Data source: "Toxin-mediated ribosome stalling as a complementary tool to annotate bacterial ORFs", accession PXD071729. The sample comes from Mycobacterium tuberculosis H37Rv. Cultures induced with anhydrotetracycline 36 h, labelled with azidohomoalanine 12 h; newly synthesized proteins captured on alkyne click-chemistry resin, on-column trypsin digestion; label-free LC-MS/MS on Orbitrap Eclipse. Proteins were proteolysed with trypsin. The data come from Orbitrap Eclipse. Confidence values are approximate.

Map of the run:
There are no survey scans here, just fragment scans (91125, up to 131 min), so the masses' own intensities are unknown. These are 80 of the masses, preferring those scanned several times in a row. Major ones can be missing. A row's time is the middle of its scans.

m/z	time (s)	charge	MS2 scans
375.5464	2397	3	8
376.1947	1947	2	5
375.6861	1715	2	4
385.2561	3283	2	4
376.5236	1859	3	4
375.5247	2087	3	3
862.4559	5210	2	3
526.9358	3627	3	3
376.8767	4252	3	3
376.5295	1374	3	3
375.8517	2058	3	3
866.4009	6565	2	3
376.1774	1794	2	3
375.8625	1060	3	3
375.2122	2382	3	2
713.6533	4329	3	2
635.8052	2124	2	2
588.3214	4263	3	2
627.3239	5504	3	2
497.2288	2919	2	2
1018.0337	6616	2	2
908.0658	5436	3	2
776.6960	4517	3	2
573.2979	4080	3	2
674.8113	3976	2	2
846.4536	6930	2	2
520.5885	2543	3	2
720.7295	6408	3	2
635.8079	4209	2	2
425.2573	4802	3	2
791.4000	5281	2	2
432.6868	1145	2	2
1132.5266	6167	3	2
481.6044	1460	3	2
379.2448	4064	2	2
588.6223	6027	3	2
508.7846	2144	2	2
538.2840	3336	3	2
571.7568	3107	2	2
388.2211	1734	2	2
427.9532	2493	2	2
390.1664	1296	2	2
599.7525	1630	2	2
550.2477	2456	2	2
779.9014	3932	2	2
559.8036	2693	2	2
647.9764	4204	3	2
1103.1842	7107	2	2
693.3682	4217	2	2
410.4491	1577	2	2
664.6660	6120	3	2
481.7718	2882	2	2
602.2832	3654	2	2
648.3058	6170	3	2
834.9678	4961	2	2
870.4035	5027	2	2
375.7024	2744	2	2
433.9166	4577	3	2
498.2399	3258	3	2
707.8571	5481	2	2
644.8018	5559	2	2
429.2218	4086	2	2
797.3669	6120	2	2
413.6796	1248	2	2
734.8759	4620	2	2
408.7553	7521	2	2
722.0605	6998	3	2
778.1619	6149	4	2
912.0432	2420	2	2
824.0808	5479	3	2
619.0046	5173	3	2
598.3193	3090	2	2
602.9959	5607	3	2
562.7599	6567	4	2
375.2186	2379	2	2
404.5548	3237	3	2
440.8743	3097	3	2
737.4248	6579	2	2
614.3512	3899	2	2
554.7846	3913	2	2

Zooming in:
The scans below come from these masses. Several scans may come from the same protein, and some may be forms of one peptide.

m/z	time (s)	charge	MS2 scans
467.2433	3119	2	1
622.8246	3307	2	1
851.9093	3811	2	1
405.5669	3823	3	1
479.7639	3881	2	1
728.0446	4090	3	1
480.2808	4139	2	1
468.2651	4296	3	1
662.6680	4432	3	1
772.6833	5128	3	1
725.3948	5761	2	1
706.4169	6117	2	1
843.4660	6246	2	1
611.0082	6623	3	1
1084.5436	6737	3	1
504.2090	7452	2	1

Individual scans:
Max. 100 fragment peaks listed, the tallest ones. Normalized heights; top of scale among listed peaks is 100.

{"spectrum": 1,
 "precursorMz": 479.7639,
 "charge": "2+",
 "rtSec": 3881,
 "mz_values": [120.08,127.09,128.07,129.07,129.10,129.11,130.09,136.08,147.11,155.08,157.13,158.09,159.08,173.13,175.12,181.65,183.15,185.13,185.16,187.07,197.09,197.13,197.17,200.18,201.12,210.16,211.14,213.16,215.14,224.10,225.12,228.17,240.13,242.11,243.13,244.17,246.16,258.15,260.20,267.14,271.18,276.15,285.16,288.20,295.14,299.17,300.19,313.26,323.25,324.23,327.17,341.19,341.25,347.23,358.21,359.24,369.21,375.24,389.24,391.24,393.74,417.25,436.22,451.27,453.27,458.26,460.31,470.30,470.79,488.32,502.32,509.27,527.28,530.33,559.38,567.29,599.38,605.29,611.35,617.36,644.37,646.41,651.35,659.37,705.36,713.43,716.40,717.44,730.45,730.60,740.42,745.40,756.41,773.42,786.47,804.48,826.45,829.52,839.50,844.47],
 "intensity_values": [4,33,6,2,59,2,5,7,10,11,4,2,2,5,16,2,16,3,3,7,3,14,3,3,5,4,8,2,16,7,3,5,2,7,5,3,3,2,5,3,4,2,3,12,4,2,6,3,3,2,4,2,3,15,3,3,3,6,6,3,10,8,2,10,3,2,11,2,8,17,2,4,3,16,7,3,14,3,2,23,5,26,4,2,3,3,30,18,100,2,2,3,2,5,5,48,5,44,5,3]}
Ranked matches:
  EIGEIEIR (prob. 90%)
Assignments: immonium R = 129.11; y1-NH3 = 158.09; y1 = 175.12; a2 = 215.14; b2-H2O = 225.12; b2 = 243.13; y2-NH3 = 271.18; y2 = 288.20; y3 = 417.25; y4 = 530.33; y6 = 716.40
Likely co-fragmented peptide: GPSASVLSLK [z=2] - y1 = 147.11; b2 = 155.08; b3 = 242.11; y2 = 260.20; y3 = 347.23; y4 = 460.31; y5 = 559.38; y6 = 646.41; y8 = 804.48

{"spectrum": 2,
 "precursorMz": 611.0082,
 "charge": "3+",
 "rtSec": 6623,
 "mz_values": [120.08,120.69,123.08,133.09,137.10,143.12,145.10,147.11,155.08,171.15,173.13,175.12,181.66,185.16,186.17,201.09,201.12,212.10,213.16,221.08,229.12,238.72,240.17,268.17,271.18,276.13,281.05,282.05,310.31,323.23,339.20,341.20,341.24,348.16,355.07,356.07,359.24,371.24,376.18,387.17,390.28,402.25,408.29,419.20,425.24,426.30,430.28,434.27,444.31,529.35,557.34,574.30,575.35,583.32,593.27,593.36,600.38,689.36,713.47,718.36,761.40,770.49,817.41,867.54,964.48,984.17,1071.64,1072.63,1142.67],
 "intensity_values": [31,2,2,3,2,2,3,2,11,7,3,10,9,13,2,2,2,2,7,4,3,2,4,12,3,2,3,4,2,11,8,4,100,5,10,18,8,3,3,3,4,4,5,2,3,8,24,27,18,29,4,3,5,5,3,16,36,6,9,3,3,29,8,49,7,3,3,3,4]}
Ranked matches:
  LVEFAEAGFPGLAVAAIR (prob. 99%)
Assignments: immonium F = 120.08; internal PG = 155.08; y1 = 175.12; a2 = 185.16; a2 iso1 = 186.17; internal AE = 201.09; internal VE-CO = 201.12; b2 = 213.16; internal VE = 229.12; internal PGL = 268.17; y2-NH3 = 271.18; internal PGLA = 339.20; internal EFA = 348.16; y3 = 359.24; internal FAEA = 419.20; y4 = 430.28; y9 2+ = 434.27; y5 = 529.35; y6 = 600.38; b6 = 689.36; y7 = 713.47; y8 = 770.49; b8 = 817.41; y9 = 867.54; b9 = 964.48; y11 = 1071.64; y12 = 1142.67

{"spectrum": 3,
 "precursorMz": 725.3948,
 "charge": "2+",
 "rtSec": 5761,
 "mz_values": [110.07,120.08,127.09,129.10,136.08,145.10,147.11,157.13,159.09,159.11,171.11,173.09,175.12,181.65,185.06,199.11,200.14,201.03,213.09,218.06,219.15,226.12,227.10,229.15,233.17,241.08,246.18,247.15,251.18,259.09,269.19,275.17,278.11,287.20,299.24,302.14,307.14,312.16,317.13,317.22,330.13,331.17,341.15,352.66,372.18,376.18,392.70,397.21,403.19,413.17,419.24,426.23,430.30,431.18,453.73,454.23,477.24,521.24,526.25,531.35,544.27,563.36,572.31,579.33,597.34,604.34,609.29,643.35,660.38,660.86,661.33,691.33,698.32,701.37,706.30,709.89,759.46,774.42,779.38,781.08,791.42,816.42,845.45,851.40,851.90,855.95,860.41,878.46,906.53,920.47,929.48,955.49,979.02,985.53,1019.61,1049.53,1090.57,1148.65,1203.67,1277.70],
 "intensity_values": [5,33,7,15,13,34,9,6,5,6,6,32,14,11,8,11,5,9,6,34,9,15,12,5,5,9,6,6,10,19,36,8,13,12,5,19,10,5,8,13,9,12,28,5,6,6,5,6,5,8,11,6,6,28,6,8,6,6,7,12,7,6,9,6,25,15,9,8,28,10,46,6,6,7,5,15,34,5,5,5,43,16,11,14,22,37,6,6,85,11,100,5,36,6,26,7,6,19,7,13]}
Ranked matches:
  TAEEIFVETIAVK (prob. 99%)
Assignments: immonium F = 120.08; y1-H2O = 129.10; a2 = 145.10; y1 = 147.11; b2 = 173.09; y2-NH3 = 229.15; y2 = 246.18; b3 = 302.14; y3 = 317.22; internal AEE = 330.13; internal EEI = 372.18; internal FVE = 376.18; b4-H2O = 413.17; y4 = 430.30; b4 = 431.18; internal FVET = 477.24; b5-H2O = 526.25; y5 = 531.35; b5 = 544.27; y6 = 660.38; b6 = 691.33; y7 = 759.46; y8 = 906.53; y9 = 1019.61; y10 = 1148.65; y11 = 1277.70

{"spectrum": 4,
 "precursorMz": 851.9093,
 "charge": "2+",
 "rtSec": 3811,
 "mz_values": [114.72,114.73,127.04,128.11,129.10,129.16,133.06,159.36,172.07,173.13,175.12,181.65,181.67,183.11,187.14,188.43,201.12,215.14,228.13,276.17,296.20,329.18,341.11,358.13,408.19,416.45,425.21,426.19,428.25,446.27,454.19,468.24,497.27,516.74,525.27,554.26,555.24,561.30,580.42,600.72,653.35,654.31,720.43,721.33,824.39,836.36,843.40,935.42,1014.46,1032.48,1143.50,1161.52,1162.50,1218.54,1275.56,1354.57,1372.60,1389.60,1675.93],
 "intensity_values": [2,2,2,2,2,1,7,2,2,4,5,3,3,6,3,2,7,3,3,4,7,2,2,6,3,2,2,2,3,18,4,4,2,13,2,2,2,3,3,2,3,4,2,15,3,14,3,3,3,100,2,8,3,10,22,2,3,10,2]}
Ranked matches:
  VTLNGGEPVDC[+57.0215]DGLTR (prob. 99%)
Assignments: internal NG = 172.07; a2 = 173.13; y1 = 175.12; b2-H2O = 183.11; internal TL-CO = 187.14; b2 = 201.12; internal TL = 215.14; internal LN = 228.13; y2 = 276.17; b3-H2O = 296.20; internal TLN = 329.18; internal NGGE = 358.13; b4 = 428.25; y4 = 446.27; b5-NH3 = 468.24; y9 2+ = 516.74; y5 = 561.30; b7-NH3 = 654.31; y6 = 721.33; y7 = 836.36; y8 = 935.42; y9-H2O = 1014.46; y9 = 1032.48; y10-H2O = 1143.50; y10 = 1161.52; y11 = 1218.54; y12 = 1275.56; y13 = 1389.60

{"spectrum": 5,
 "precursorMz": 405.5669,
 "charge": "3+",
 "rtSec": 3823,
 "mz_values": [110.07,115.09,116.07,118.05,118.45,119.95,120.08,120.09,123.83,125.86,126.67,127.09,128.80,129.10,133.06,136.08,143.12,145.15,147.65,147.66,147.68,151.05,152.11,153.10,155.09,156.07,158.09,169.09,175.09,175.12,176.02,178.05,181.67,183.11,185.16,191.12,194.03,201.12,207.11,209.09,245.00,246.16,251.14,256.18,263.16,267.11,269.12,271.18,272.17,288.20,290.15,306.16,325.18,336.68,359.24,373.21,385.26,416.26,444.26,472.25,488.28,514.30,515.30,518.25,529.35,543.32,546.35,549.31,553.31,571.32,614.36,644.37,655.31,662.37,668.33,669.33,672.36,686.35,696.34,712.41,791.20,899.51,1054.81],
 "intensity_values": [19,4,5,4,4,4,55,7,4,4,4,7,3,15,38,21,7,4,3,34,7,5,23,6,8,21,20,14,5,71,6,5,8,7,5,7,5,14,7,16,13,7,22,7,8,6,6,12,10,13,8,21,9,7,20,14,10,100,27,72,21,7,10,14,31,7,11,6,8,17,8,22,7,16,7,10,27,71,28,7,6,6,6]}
Ranked matches:
  RVSEVDLGALR (prob. 99%)
Assignments: b2-NH3 2+ = 120.08; y1-NH3 = 158.09; y1 = 175.12; b2 = 256.18; y2-NH3 = 271.18; y2 = 288.20; y3 = 359.24; y4 = 416.26; a4 = 444.26; b4 = 472.25; y5 = 529.35; a5 = 543.32; b5-H2O = 553.31; b5 = 571.32; y6 = 644.37; b6-H2O = 668.33; b6 = 686.35

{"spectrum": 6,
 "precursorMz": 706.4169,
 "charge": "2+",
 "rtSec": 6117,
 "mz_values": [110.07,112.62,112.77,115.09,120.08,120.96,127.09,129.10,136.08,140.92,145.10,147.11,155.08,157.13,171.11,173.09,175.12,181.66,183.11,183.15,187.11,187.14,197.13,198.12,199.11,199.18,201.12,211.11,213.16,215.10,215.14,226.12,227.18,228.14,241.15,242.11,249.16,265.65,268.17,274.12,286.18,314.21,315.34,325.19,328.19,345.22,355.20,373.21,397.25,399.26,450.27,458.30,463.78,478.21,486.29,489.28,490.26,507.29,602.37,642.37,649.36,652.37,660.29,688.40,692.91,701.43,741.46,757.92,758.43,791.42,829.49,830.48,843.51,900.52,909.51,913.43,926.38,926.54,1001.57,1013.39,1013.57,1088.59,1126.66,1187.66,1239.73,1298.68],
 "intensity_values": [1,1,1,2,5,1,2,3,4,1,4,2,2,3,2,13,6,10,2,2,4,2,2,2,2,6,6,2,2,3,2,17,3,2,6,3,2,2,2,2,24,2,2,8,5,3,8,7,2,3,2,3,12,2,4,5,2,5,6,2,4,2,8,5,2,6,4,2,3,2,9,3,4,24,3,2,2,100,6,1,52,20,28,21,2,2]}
Ranked matches:
  TAILSPGAVLSNLR (prob. 99%)
Assignments: a2 = 145.10; b2-H2O = 155.08; internal AV = 171.11; b2 = 173.09; y1 = 175.12; internal LS-H2O = 183.11; internal IL-CO = 199.18; internal LS = 201.12; internal VL = 213.16; internal PGA = 226.12; internal IL = 227.18; internal SPG = 242.11; b3-H2O = 268.17; b3 = 286.18; internal ILS = 314.21; internal PGAV = 325.19; internal LSPG = 355.20; b4 = 399.26; a5 = 458.30; y9 2+ = 463.78; b5 = 486.29; y4 = 489.28; y10 2+ = 507.29; y5 = 602.37; y6 = 701.43; y8 = 829.49; y9-NH3 = 909.51; y9 = 926.54; y10 = 1013.57; y11 = 1126.66; y12 = 1239.73

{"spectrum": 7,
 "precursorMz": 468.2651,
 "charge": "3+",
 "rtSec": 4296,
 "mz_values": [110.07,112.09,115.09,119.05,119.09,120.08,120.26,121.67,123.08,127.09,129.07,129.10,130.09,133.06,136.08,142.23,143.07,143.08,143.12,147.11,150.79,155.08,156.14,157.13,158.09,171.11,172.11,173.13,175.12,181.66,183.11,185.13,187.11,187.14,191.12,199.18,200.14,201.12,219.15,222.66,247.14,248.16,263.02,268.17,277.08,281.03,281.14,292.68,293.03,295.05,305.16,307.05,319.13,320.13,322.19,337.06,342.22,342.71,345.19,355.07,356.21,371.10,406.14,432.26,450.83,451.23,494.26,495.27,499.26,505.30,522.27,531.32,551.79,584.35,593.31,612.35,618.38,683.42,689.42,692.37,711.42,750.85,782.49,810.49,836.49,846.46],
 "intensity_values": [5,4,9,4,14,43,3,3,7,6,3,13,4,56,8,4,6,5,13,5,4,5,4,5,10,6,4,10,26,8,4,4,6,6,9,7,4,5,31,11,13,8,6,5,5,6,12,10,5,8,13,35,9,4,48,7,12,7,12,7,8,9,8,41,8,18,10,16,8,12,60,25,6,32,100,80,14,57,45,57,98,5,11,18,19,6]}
Ranked matches:
  STRPGLVVAAEFR (prob. 99%)
Assignments: immonium R-NH3 = 112.09; internal AA-CO = 115.09; immonium F = 120.08; internal PG-CO = 127.09; internal AA = 143.08; internal GL-CO = 143.12; internal PG = 155.08; y1-NH3 = 158.09; internal GL = 171.11; y1 = 175.12; internal PGL = 268.17; y2-NH3 = 305.16; y2 = 322.19; b3 = 345.19; b7 2+ = 356.21; b9-H2O 2+ = 432.26; y3 = 451.23; b5 = 499.26; y4 = 522.27; a6 = 584.35; y5 = 593.31; b6 = 612.35; a7 = 683.42; y6 = 692.37; b7 = 711.42; a8 = 782.49; b8 = 810.49

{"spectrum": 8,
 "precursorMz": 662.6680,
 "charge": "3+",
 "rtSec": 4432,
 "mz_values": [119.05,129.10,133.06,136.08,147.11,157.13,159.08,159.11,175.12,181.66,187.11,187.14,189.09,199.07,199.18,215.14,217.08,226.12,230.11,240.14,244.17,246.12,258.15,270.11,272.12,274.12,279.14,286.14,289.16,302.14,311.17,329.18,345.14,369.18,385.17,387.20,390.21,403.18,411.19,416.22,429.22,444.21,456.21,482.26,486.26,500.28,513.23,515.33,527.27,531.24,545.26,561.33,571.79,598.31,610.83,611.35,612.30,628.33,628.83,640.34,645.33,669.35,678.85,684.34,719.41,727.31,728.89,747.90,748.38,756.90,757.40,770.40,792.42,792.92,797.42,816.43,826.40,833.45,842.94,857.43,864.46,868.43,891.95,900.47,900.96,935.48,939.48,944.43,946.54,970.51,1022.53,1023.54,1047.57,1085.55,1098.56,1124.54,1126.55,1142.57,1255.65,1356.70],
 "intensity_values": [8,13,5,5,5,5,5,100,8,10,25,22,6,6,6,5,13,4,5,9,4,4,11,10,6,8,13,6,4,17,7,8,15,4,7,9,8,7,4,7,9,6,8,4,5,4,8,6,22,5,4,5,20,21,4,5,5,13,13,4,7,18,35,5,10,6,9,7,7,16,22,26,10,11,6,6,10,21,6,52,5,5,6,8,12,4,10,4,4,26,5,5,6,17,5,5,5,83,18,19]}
Ranked matches:
  SVDTAGVTIGDLSTAAHTNR (prob. 99%)
Assignments: a2 = 159.11; y1 = 175.12; b2 = 187.11; internal TI-CO = 187.14; internal ST = 189.09; internal DT-H2O = 199.07; internal TI = 215.14; internal DT = 217.08; internal TAG = 230.11; internal GVT-H2O = 240.14; internal GVT = 258.15; internal IGD = 286.14; y2 = 289.16; b3 = 302.14; internal TAGV = 329.18; internal DTAG = 345.14; b4-H2O = 385.17; y3 = 390.21; b4 = 403.18; y8 2+ = 429.22; b5-H2O = 456.21; b6-H2O = 513.23; y4 = 527.27; b6 = 531.24; y11 2+ = 571.79; y5 = 598.31; b7-H2O = 612.30; y12 2+ = 628.33; y12 2+ iso1 = 628.83; y6 = 669.35; y13 2+ = 678.85; y15-H2O 2+ = 747.90; y15-NH3 2+ = 748.38; y15 2+ = 756.90; y15 2+ iso1 = 757.40; y7 = 770.40; y16 2+ = 792.42; y16 2+ iso1 = 792.92; y17 2+ = 842.94; y8 = 857.43; y18-NH3 2+ = 891.95; y9 = 970.51; y10 = 1085.55; y11-H2O = 1124.54; y11 = 1142.57; y12 = 1255.65; y13 = 1356.70

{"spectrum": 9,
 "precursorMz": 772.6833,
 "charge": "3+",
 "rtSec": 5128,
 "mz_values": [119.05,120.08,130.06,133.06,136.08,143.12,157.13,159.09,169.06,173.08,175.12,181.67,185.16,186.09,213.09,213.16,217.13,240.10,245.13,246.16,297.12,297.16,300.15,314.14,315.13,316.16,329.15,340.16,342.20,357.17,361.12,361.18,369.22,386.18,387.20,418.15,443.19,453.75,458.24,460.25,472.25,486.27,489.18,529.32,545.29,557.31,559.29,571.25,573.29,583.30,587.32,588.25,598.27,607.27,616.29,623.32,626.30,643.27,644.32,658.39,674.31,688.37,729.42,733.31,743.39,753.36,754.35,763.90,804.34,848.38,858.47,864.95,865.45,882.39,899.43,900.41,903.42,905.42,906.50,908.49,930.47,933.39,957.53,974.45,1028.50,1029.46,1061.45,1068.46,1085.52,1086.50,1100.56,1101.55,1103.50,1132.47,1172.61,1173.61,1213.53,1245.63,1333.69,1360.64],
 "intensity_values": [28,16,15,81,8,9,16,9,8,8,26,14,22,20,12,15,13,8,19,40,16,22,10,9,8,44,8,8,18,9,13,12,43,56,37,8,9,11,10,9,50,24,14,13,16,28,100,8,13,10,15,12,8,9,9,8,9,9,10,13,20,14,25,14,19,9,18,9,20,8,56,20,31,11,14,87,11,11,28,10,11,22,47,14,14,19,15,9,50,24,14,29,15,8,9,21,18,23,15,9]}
Ranked matches:
  VAPFAAWC[+57.0215]AEQGQEPDSPEAR (prob. 99%)
Assignments: immonium F = 120.08; a2 = 143.12; immonium W = 159.09; y1 = 175.12; y2 = 246.16; internal EQG-H2O = 297.12; internal EQG = 315.13; internal APF = 316.16; y6-NH3 2+ = 329.15; internal C[+57.0215]AE = 361.12; y7 2+ = 386.18; internal APFA = 387.20; internal AWC[+57.0215] = 418.15; internal EQGQ = 443.19; y4 = 472.25; b5 = 486.27; internal C[+57.0215]AEQ = 489.18; a6 = 529.32; b6 = 557.31; y5 = 559.29; y11-H2O 2+ = 598.27; y11 2+ = 607.27; y6 = 674.31; internal PFAAWC[+57.0215] = 733.31; b7 = 743.39; y7-H2O = 753.36; y7-NH3 = 754.35; y8-H2O = 882.39; y8 = 900.41; b8 = 903.42; b9 = 974.45; y10-NH3 = 1068.46; b10 = 1103.50; y11 = 1213.53
Likely co-fragmented peptide: ALDC[+57.0215]GAVEAVVVDAR [z=2] - b3 = 300.15; y3 = 361.18; y4 = 460.25; b6 = 588.25; y6 = 658.39; y7 = 729.42; y8 = 858.47; y9 = 957.53

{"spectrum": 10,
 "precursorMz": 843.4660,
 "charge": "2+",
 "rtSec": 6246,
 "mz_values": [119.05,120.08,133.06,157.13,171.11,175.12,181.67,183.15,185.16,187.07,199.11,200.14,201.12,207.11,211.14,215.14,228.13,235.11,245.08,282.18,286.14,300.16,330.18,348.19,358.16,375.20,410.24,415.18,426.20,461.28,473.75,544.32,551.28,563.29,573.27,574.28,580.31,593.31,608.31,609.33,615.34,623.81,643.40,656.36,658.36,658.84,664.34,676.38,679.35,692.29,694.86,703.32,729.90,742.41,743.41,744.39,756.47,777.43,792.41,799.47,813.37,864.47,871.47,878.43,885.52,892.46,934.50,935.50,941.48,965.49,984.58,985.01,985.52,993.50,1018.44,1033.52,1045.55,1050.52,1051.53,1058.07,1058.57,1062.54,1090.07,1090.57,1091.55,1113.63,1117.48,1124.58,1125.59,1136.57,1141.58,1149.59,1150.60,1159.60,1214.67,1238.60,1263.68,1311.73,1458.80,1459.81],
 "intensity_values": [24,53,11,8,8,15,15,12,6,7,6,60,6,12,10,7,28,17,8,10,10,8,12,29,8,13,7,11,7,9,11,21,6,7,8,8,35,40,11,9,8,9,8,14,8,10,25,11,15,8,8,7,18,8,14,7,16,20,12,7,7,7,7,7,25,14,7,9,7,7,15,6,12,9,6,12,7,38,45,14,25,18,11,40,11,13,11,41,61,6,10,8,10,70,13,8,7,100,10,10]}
Ranked matches:
  NIFPTEVELVAAQVR (prob. 99%)
Assignments: immonium F = 120.08; y1 = 175.12; a2 = 200.14; b2 = 228.13; internal EVE = 358.16; b3 = 375.20; y5 = 544.32; y6 = 643.40; y12 2+ = 656.36; y13 2+ = 729.90; y7 = 756.47; y14-H2O 2+ = 777.43; y8 = 885.52; y9 = 984.58; y10 = 1113.63; b10-H2O = 1124.58; b10-NH3 = 1125.59; y11 = 1214.67; y12 = 1311.73; y13 = 1458.80; y13 iso1 = 1459.81

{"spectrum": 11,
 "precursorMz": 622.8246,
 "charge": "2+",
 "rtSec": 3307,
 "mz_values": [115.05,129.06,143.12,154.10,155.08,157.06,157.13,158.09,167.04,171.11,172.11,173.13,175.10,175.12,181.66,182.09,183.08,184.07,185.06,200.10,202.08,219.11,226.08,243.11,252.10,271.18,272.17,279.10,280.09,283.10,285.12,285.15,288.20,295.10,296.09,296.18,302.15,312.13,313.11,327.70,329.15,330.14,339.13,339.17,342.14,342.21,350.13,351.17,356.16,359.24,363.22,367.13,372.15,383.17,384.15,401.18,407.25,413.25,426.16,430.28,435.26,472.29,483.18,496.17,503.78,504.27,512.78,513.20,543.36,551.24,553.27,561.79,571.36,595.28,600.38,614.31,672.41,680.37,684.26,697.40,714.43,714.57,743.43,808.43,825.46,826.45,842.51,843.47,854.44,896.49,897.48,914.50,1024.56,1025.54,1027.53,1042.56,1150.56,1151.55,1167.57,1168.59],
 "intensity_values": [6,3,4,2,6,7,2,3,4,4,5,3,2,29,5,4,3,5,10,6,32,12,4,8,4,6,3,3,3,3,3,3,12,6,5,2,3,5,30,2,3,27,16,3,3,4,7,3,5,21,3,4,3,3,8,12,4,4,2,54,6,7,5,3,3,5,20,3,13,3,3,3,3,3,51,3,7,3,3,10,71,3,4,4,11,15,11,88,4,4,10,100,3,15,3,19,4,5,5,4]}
Ranked matches: none found
Some peaks fit a peptide that may have been co-isolated: SNQAENGIAALR [z=2] - y1 = 175.12; b2 = 202.08; y2 = 288.20; b3 = 330.14; y3 = 359.24; b4 = 401.18; y4 = 430.28; y5 = 543.36; y6 = 600.38; y7 = 714.43; y8 = 843.47; y9 = 914.50; y10 = 1042.56

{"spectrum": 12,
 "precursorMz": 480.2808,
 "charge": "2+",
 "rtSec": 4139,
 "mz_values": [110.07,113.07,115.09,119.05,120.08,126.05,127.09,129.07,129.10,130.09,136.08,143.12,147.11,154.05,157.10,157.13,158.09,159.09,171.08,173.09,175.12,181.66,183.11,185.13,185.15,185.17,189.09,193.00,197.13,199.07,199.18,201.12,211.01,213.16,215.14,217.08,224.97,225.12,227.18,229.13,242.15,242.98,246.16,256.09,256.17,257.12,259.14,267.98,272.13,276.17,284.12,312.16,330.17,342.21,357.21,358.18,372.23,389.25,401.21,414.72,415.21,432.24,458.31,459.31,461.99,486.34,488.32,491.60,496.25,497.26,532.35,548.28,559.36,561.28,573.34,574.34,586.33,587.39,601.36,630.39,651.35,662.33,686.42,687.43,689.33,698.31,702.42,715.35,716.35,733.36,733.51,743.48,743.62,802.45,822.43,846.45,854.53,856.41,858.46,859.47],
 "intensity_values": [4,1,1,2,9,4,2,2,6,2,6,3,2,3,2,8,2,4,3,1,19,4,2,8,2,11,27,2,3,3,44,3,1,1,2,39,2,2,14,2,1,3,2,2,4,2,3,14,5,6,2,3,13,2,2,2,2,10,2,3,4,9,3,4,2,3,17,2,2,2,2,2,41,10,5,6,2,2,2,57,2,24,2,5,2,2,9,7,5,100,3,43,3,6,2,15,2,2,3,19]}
Ranked matches:
  SELAAVLTR (prob. 99%)
Assignments: y1-NH3 = 158.09; y1 = 175.12; a2 = 189.09; b2-H2O = 199.07; b2 = 217.08; internal AAV = 242.15; internal LAA = 256.17; y2-NH3 = 259.14; y2 = 276.17; b3-H2O = 312.16; b3 = 330.17; y3-NH3 = 372.23; y3 = 389.25; b4 = 401.21; y4 = 488.32; y5 = 559.36; y6 = 630.39; y7 = 743.48
Likely co-fragmented peptide: LLATEWAR [z=2] - b2 = 227.18; y2 = 246.16; y3 = 432.24; y4 = 561.28; y5 = 662.33; y6 = 733.36; y7 = 846.45

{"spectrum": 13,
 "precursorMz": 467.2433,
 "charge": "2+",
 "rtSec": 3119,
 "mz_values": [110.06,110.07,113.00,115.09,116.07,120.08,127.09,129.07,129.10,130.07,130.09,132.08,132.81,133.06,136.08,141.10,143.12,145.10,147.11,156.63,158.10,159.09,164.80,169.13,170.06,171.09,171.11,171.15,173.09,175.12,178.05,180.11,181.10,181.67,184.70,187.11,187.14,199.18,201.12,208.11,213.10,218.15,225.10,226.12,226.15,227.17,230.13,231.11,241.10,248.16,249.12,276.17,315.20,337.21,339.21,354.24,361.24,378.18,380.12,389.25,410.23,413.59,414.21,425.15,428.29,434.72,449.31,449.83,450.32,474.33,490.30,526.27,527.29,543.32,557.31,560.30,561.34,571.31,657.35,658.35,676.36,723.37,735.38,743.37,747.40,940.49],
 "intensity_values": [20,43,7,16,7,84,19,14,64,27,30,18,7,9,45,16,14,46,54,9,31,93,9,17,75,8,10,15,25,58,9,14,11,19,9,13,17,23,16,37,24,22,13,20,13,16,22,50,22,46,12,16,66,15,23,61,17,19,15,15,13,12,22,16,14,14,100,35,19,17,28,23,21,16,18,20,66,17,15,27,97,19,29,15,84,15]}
Ranked matches:
  WADATLTR (prob. 99%)
Assignments: y1-NH3 = 158.10; immonium W = 159.09; y1 = 175.12; a2 = 230.13; y2 = 276.17; y3 = 389.25; y4 = 490.30; y5 = 561.34; y6-H2O = 658.35; y6 = 676.36; y7 = 747.40

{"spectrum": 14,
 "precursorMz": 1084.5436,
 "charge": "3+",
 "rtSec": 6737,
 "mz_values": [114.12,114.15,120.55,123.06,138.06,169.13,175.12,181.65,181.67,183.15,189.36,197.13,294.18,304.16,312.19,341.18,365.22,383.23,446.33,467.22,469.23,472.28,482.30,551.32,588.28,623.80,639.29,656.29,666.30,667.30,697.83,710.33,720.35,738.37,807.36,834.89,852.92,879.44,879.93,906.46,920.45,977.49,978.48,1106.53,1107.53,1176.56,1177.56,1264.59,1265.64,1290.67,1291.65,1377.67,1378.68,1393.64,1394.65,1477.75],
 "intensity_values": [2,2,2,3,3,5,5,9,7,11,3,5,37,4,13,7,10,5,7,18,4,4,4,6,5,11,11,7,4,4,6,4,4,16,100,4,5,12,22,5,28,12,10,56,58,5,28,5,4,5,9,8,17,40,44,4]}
Ranked matches:
  VPPVDETPAAESAEPITAVSLAWLPAGDYER (prob. 98%)
Assignments: a2 = 169.13; y1 = 175.12; b2 = 197.13; b3 = 294.18; y2 = 304.16; internal PIT = 312.19; internal TPAA = 341.18; internal PITA = 383.23; y3 = 467.22; internal PITAV = 482.30; internal PPVDET = 639.29; b7-H2O = 720.35; b7 = 738.37; y7 = 807.36; b9 = 906.46; y8 = 920.45; b10 = 977.49; b11 = 1106.53; b11 iso1 = 1107.53; y10 = 1177.56; b13 = 1264.59; y12 = 1377.67; b14 = 1393.64; b14 iso1 = 1394.65

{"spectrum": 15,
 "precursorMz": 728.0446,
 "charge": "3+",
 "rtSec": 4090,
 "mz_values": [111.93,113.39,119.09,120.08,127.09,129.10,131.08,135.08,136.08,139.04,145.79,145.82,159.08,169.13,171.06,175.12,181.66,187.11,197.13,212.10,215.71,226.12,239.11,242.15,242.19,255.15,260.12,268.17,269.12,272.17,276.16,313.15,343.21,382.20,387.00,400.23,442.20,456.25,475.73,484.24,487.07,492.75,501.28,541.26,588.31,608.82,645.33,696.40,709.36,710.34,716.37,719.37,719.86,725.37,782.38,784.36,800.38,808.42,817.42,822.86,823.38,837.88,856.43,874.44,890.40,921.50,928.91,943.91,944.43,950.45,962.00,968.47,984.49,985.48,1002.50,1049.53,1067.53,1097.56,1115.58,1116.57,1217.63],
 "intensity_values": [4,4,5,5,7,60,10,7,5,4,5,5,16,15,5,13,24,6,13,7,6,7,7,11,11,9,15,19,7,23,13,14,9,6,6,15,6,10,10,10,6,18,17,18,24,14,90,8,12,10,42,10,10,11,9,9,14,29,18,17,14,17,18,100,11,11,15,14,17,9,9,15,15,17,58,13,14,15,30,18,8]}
Ranked matches:
  SATPVASEGPAVLQGTAGSTGAPR (prob. 99%)
Assignments: a2 = 131.08; b2 = 159.08; internal PV-CO = 169.13; y1 = 175.12; internal PV = 197.13; internal GPA = 226.12; internal LQ = 242.15; y2-NH3 = 255.15; b3 = 260.12; internal PVA = 268.17; y2 = 272.17; y3 = 343.21; y4 = 400.23; b5 = 456.25; internal PVASE = 484.24; y11-H2O 2+ = 492.75; y5 = 501.28; internal PVASEG = 541.26; y6 = 588.31; y7 = 645.33; y8 = 716.37; b9 = 800.38; y9 = 817.42; y10-H2O = 856.43; y10 = 874.44; b11-H2O = 950.45; y21 2+ = 962.00; b11 = 968.47; y11-H2O = 984.49; y11-NH3 = 985.48; y11 = 1002.50; b12-H2O = 1049.53; b12 = 1067.53; y12-H2O = 1097.56; y12 = 1115.58

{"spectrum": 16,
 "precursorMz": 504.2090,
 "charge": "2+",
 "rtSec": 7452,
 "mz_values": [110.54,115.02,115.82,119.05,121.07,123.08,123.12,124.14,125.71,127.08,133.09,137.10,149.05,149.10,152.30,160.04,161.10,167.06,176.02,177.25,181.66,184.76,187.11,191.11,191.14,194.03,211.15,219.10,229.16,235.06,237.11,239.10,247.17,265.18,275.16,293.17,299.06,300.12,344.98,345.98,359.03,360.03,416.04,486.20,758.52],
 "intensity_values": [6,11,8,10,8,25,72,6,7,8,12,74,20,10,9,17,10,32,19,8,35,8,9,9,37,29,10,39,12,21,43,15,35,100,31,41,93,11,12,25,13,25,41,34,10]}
Ranked matches: none found

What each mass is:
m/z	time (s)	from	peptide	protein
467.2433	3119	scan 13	WADATLTR	mbtM
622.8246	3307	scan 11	unassigned	-
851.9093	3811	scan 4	VTLNGGEPVDC[+57.0215]DGLTR	mbtM
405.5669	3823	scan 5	RVSEVDLGALR	mbtM
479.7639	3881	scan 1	EIGEIEIR	mbtM
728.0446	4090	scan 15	SATPVASEGPAVLQGTAGSTGAPR	mbtM
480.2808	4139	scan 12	SELAAVLTR	mbtM
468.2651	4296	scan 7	STRPGLVVAAEFR	mbtM
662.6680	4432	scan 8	SVDTAGVTIGDLSTAAHTNR	mbtM
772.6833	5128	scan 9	VAPFAAWC[+57.0215]AEQGQEPDSPEAR	Conserved protein (P95270)
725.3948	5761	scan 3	TAEEIFVETIAVK	gmhA
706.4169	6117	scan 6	TAILSPGAVLSNLR	mbtM
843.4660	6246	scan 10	NIFPTEVELVAAQVR	mbtM
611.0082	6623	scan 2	LVEFAEAGFPGLAVAAIR	Conserved protein (P95270)
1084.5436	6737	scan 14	VPPVDETPAAESAEPITAVSLAWLPAGDYER	Conserved protein (P95270)
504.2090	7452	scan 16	unassigned	-

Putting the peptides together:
- Scans 1, 4, 5, 6, 7, 8, 10, 12, 13 and 15: 10 peptides of Medium/long-chain-fatty-acid--[acyl-carrier-protein] ligase MbtM (mbtM, P9WQ41). These scans cover residues 2-10, 96-103, 124-181, 264-290, 368-375, 424-438 and 454-466 of its 521 residues.
- Scans 2, 9 and 14: 3 peptides of Conserved protein (Rv1944c, P95270). These scans cover residues 44-74 and 108-146 of its 196 residues.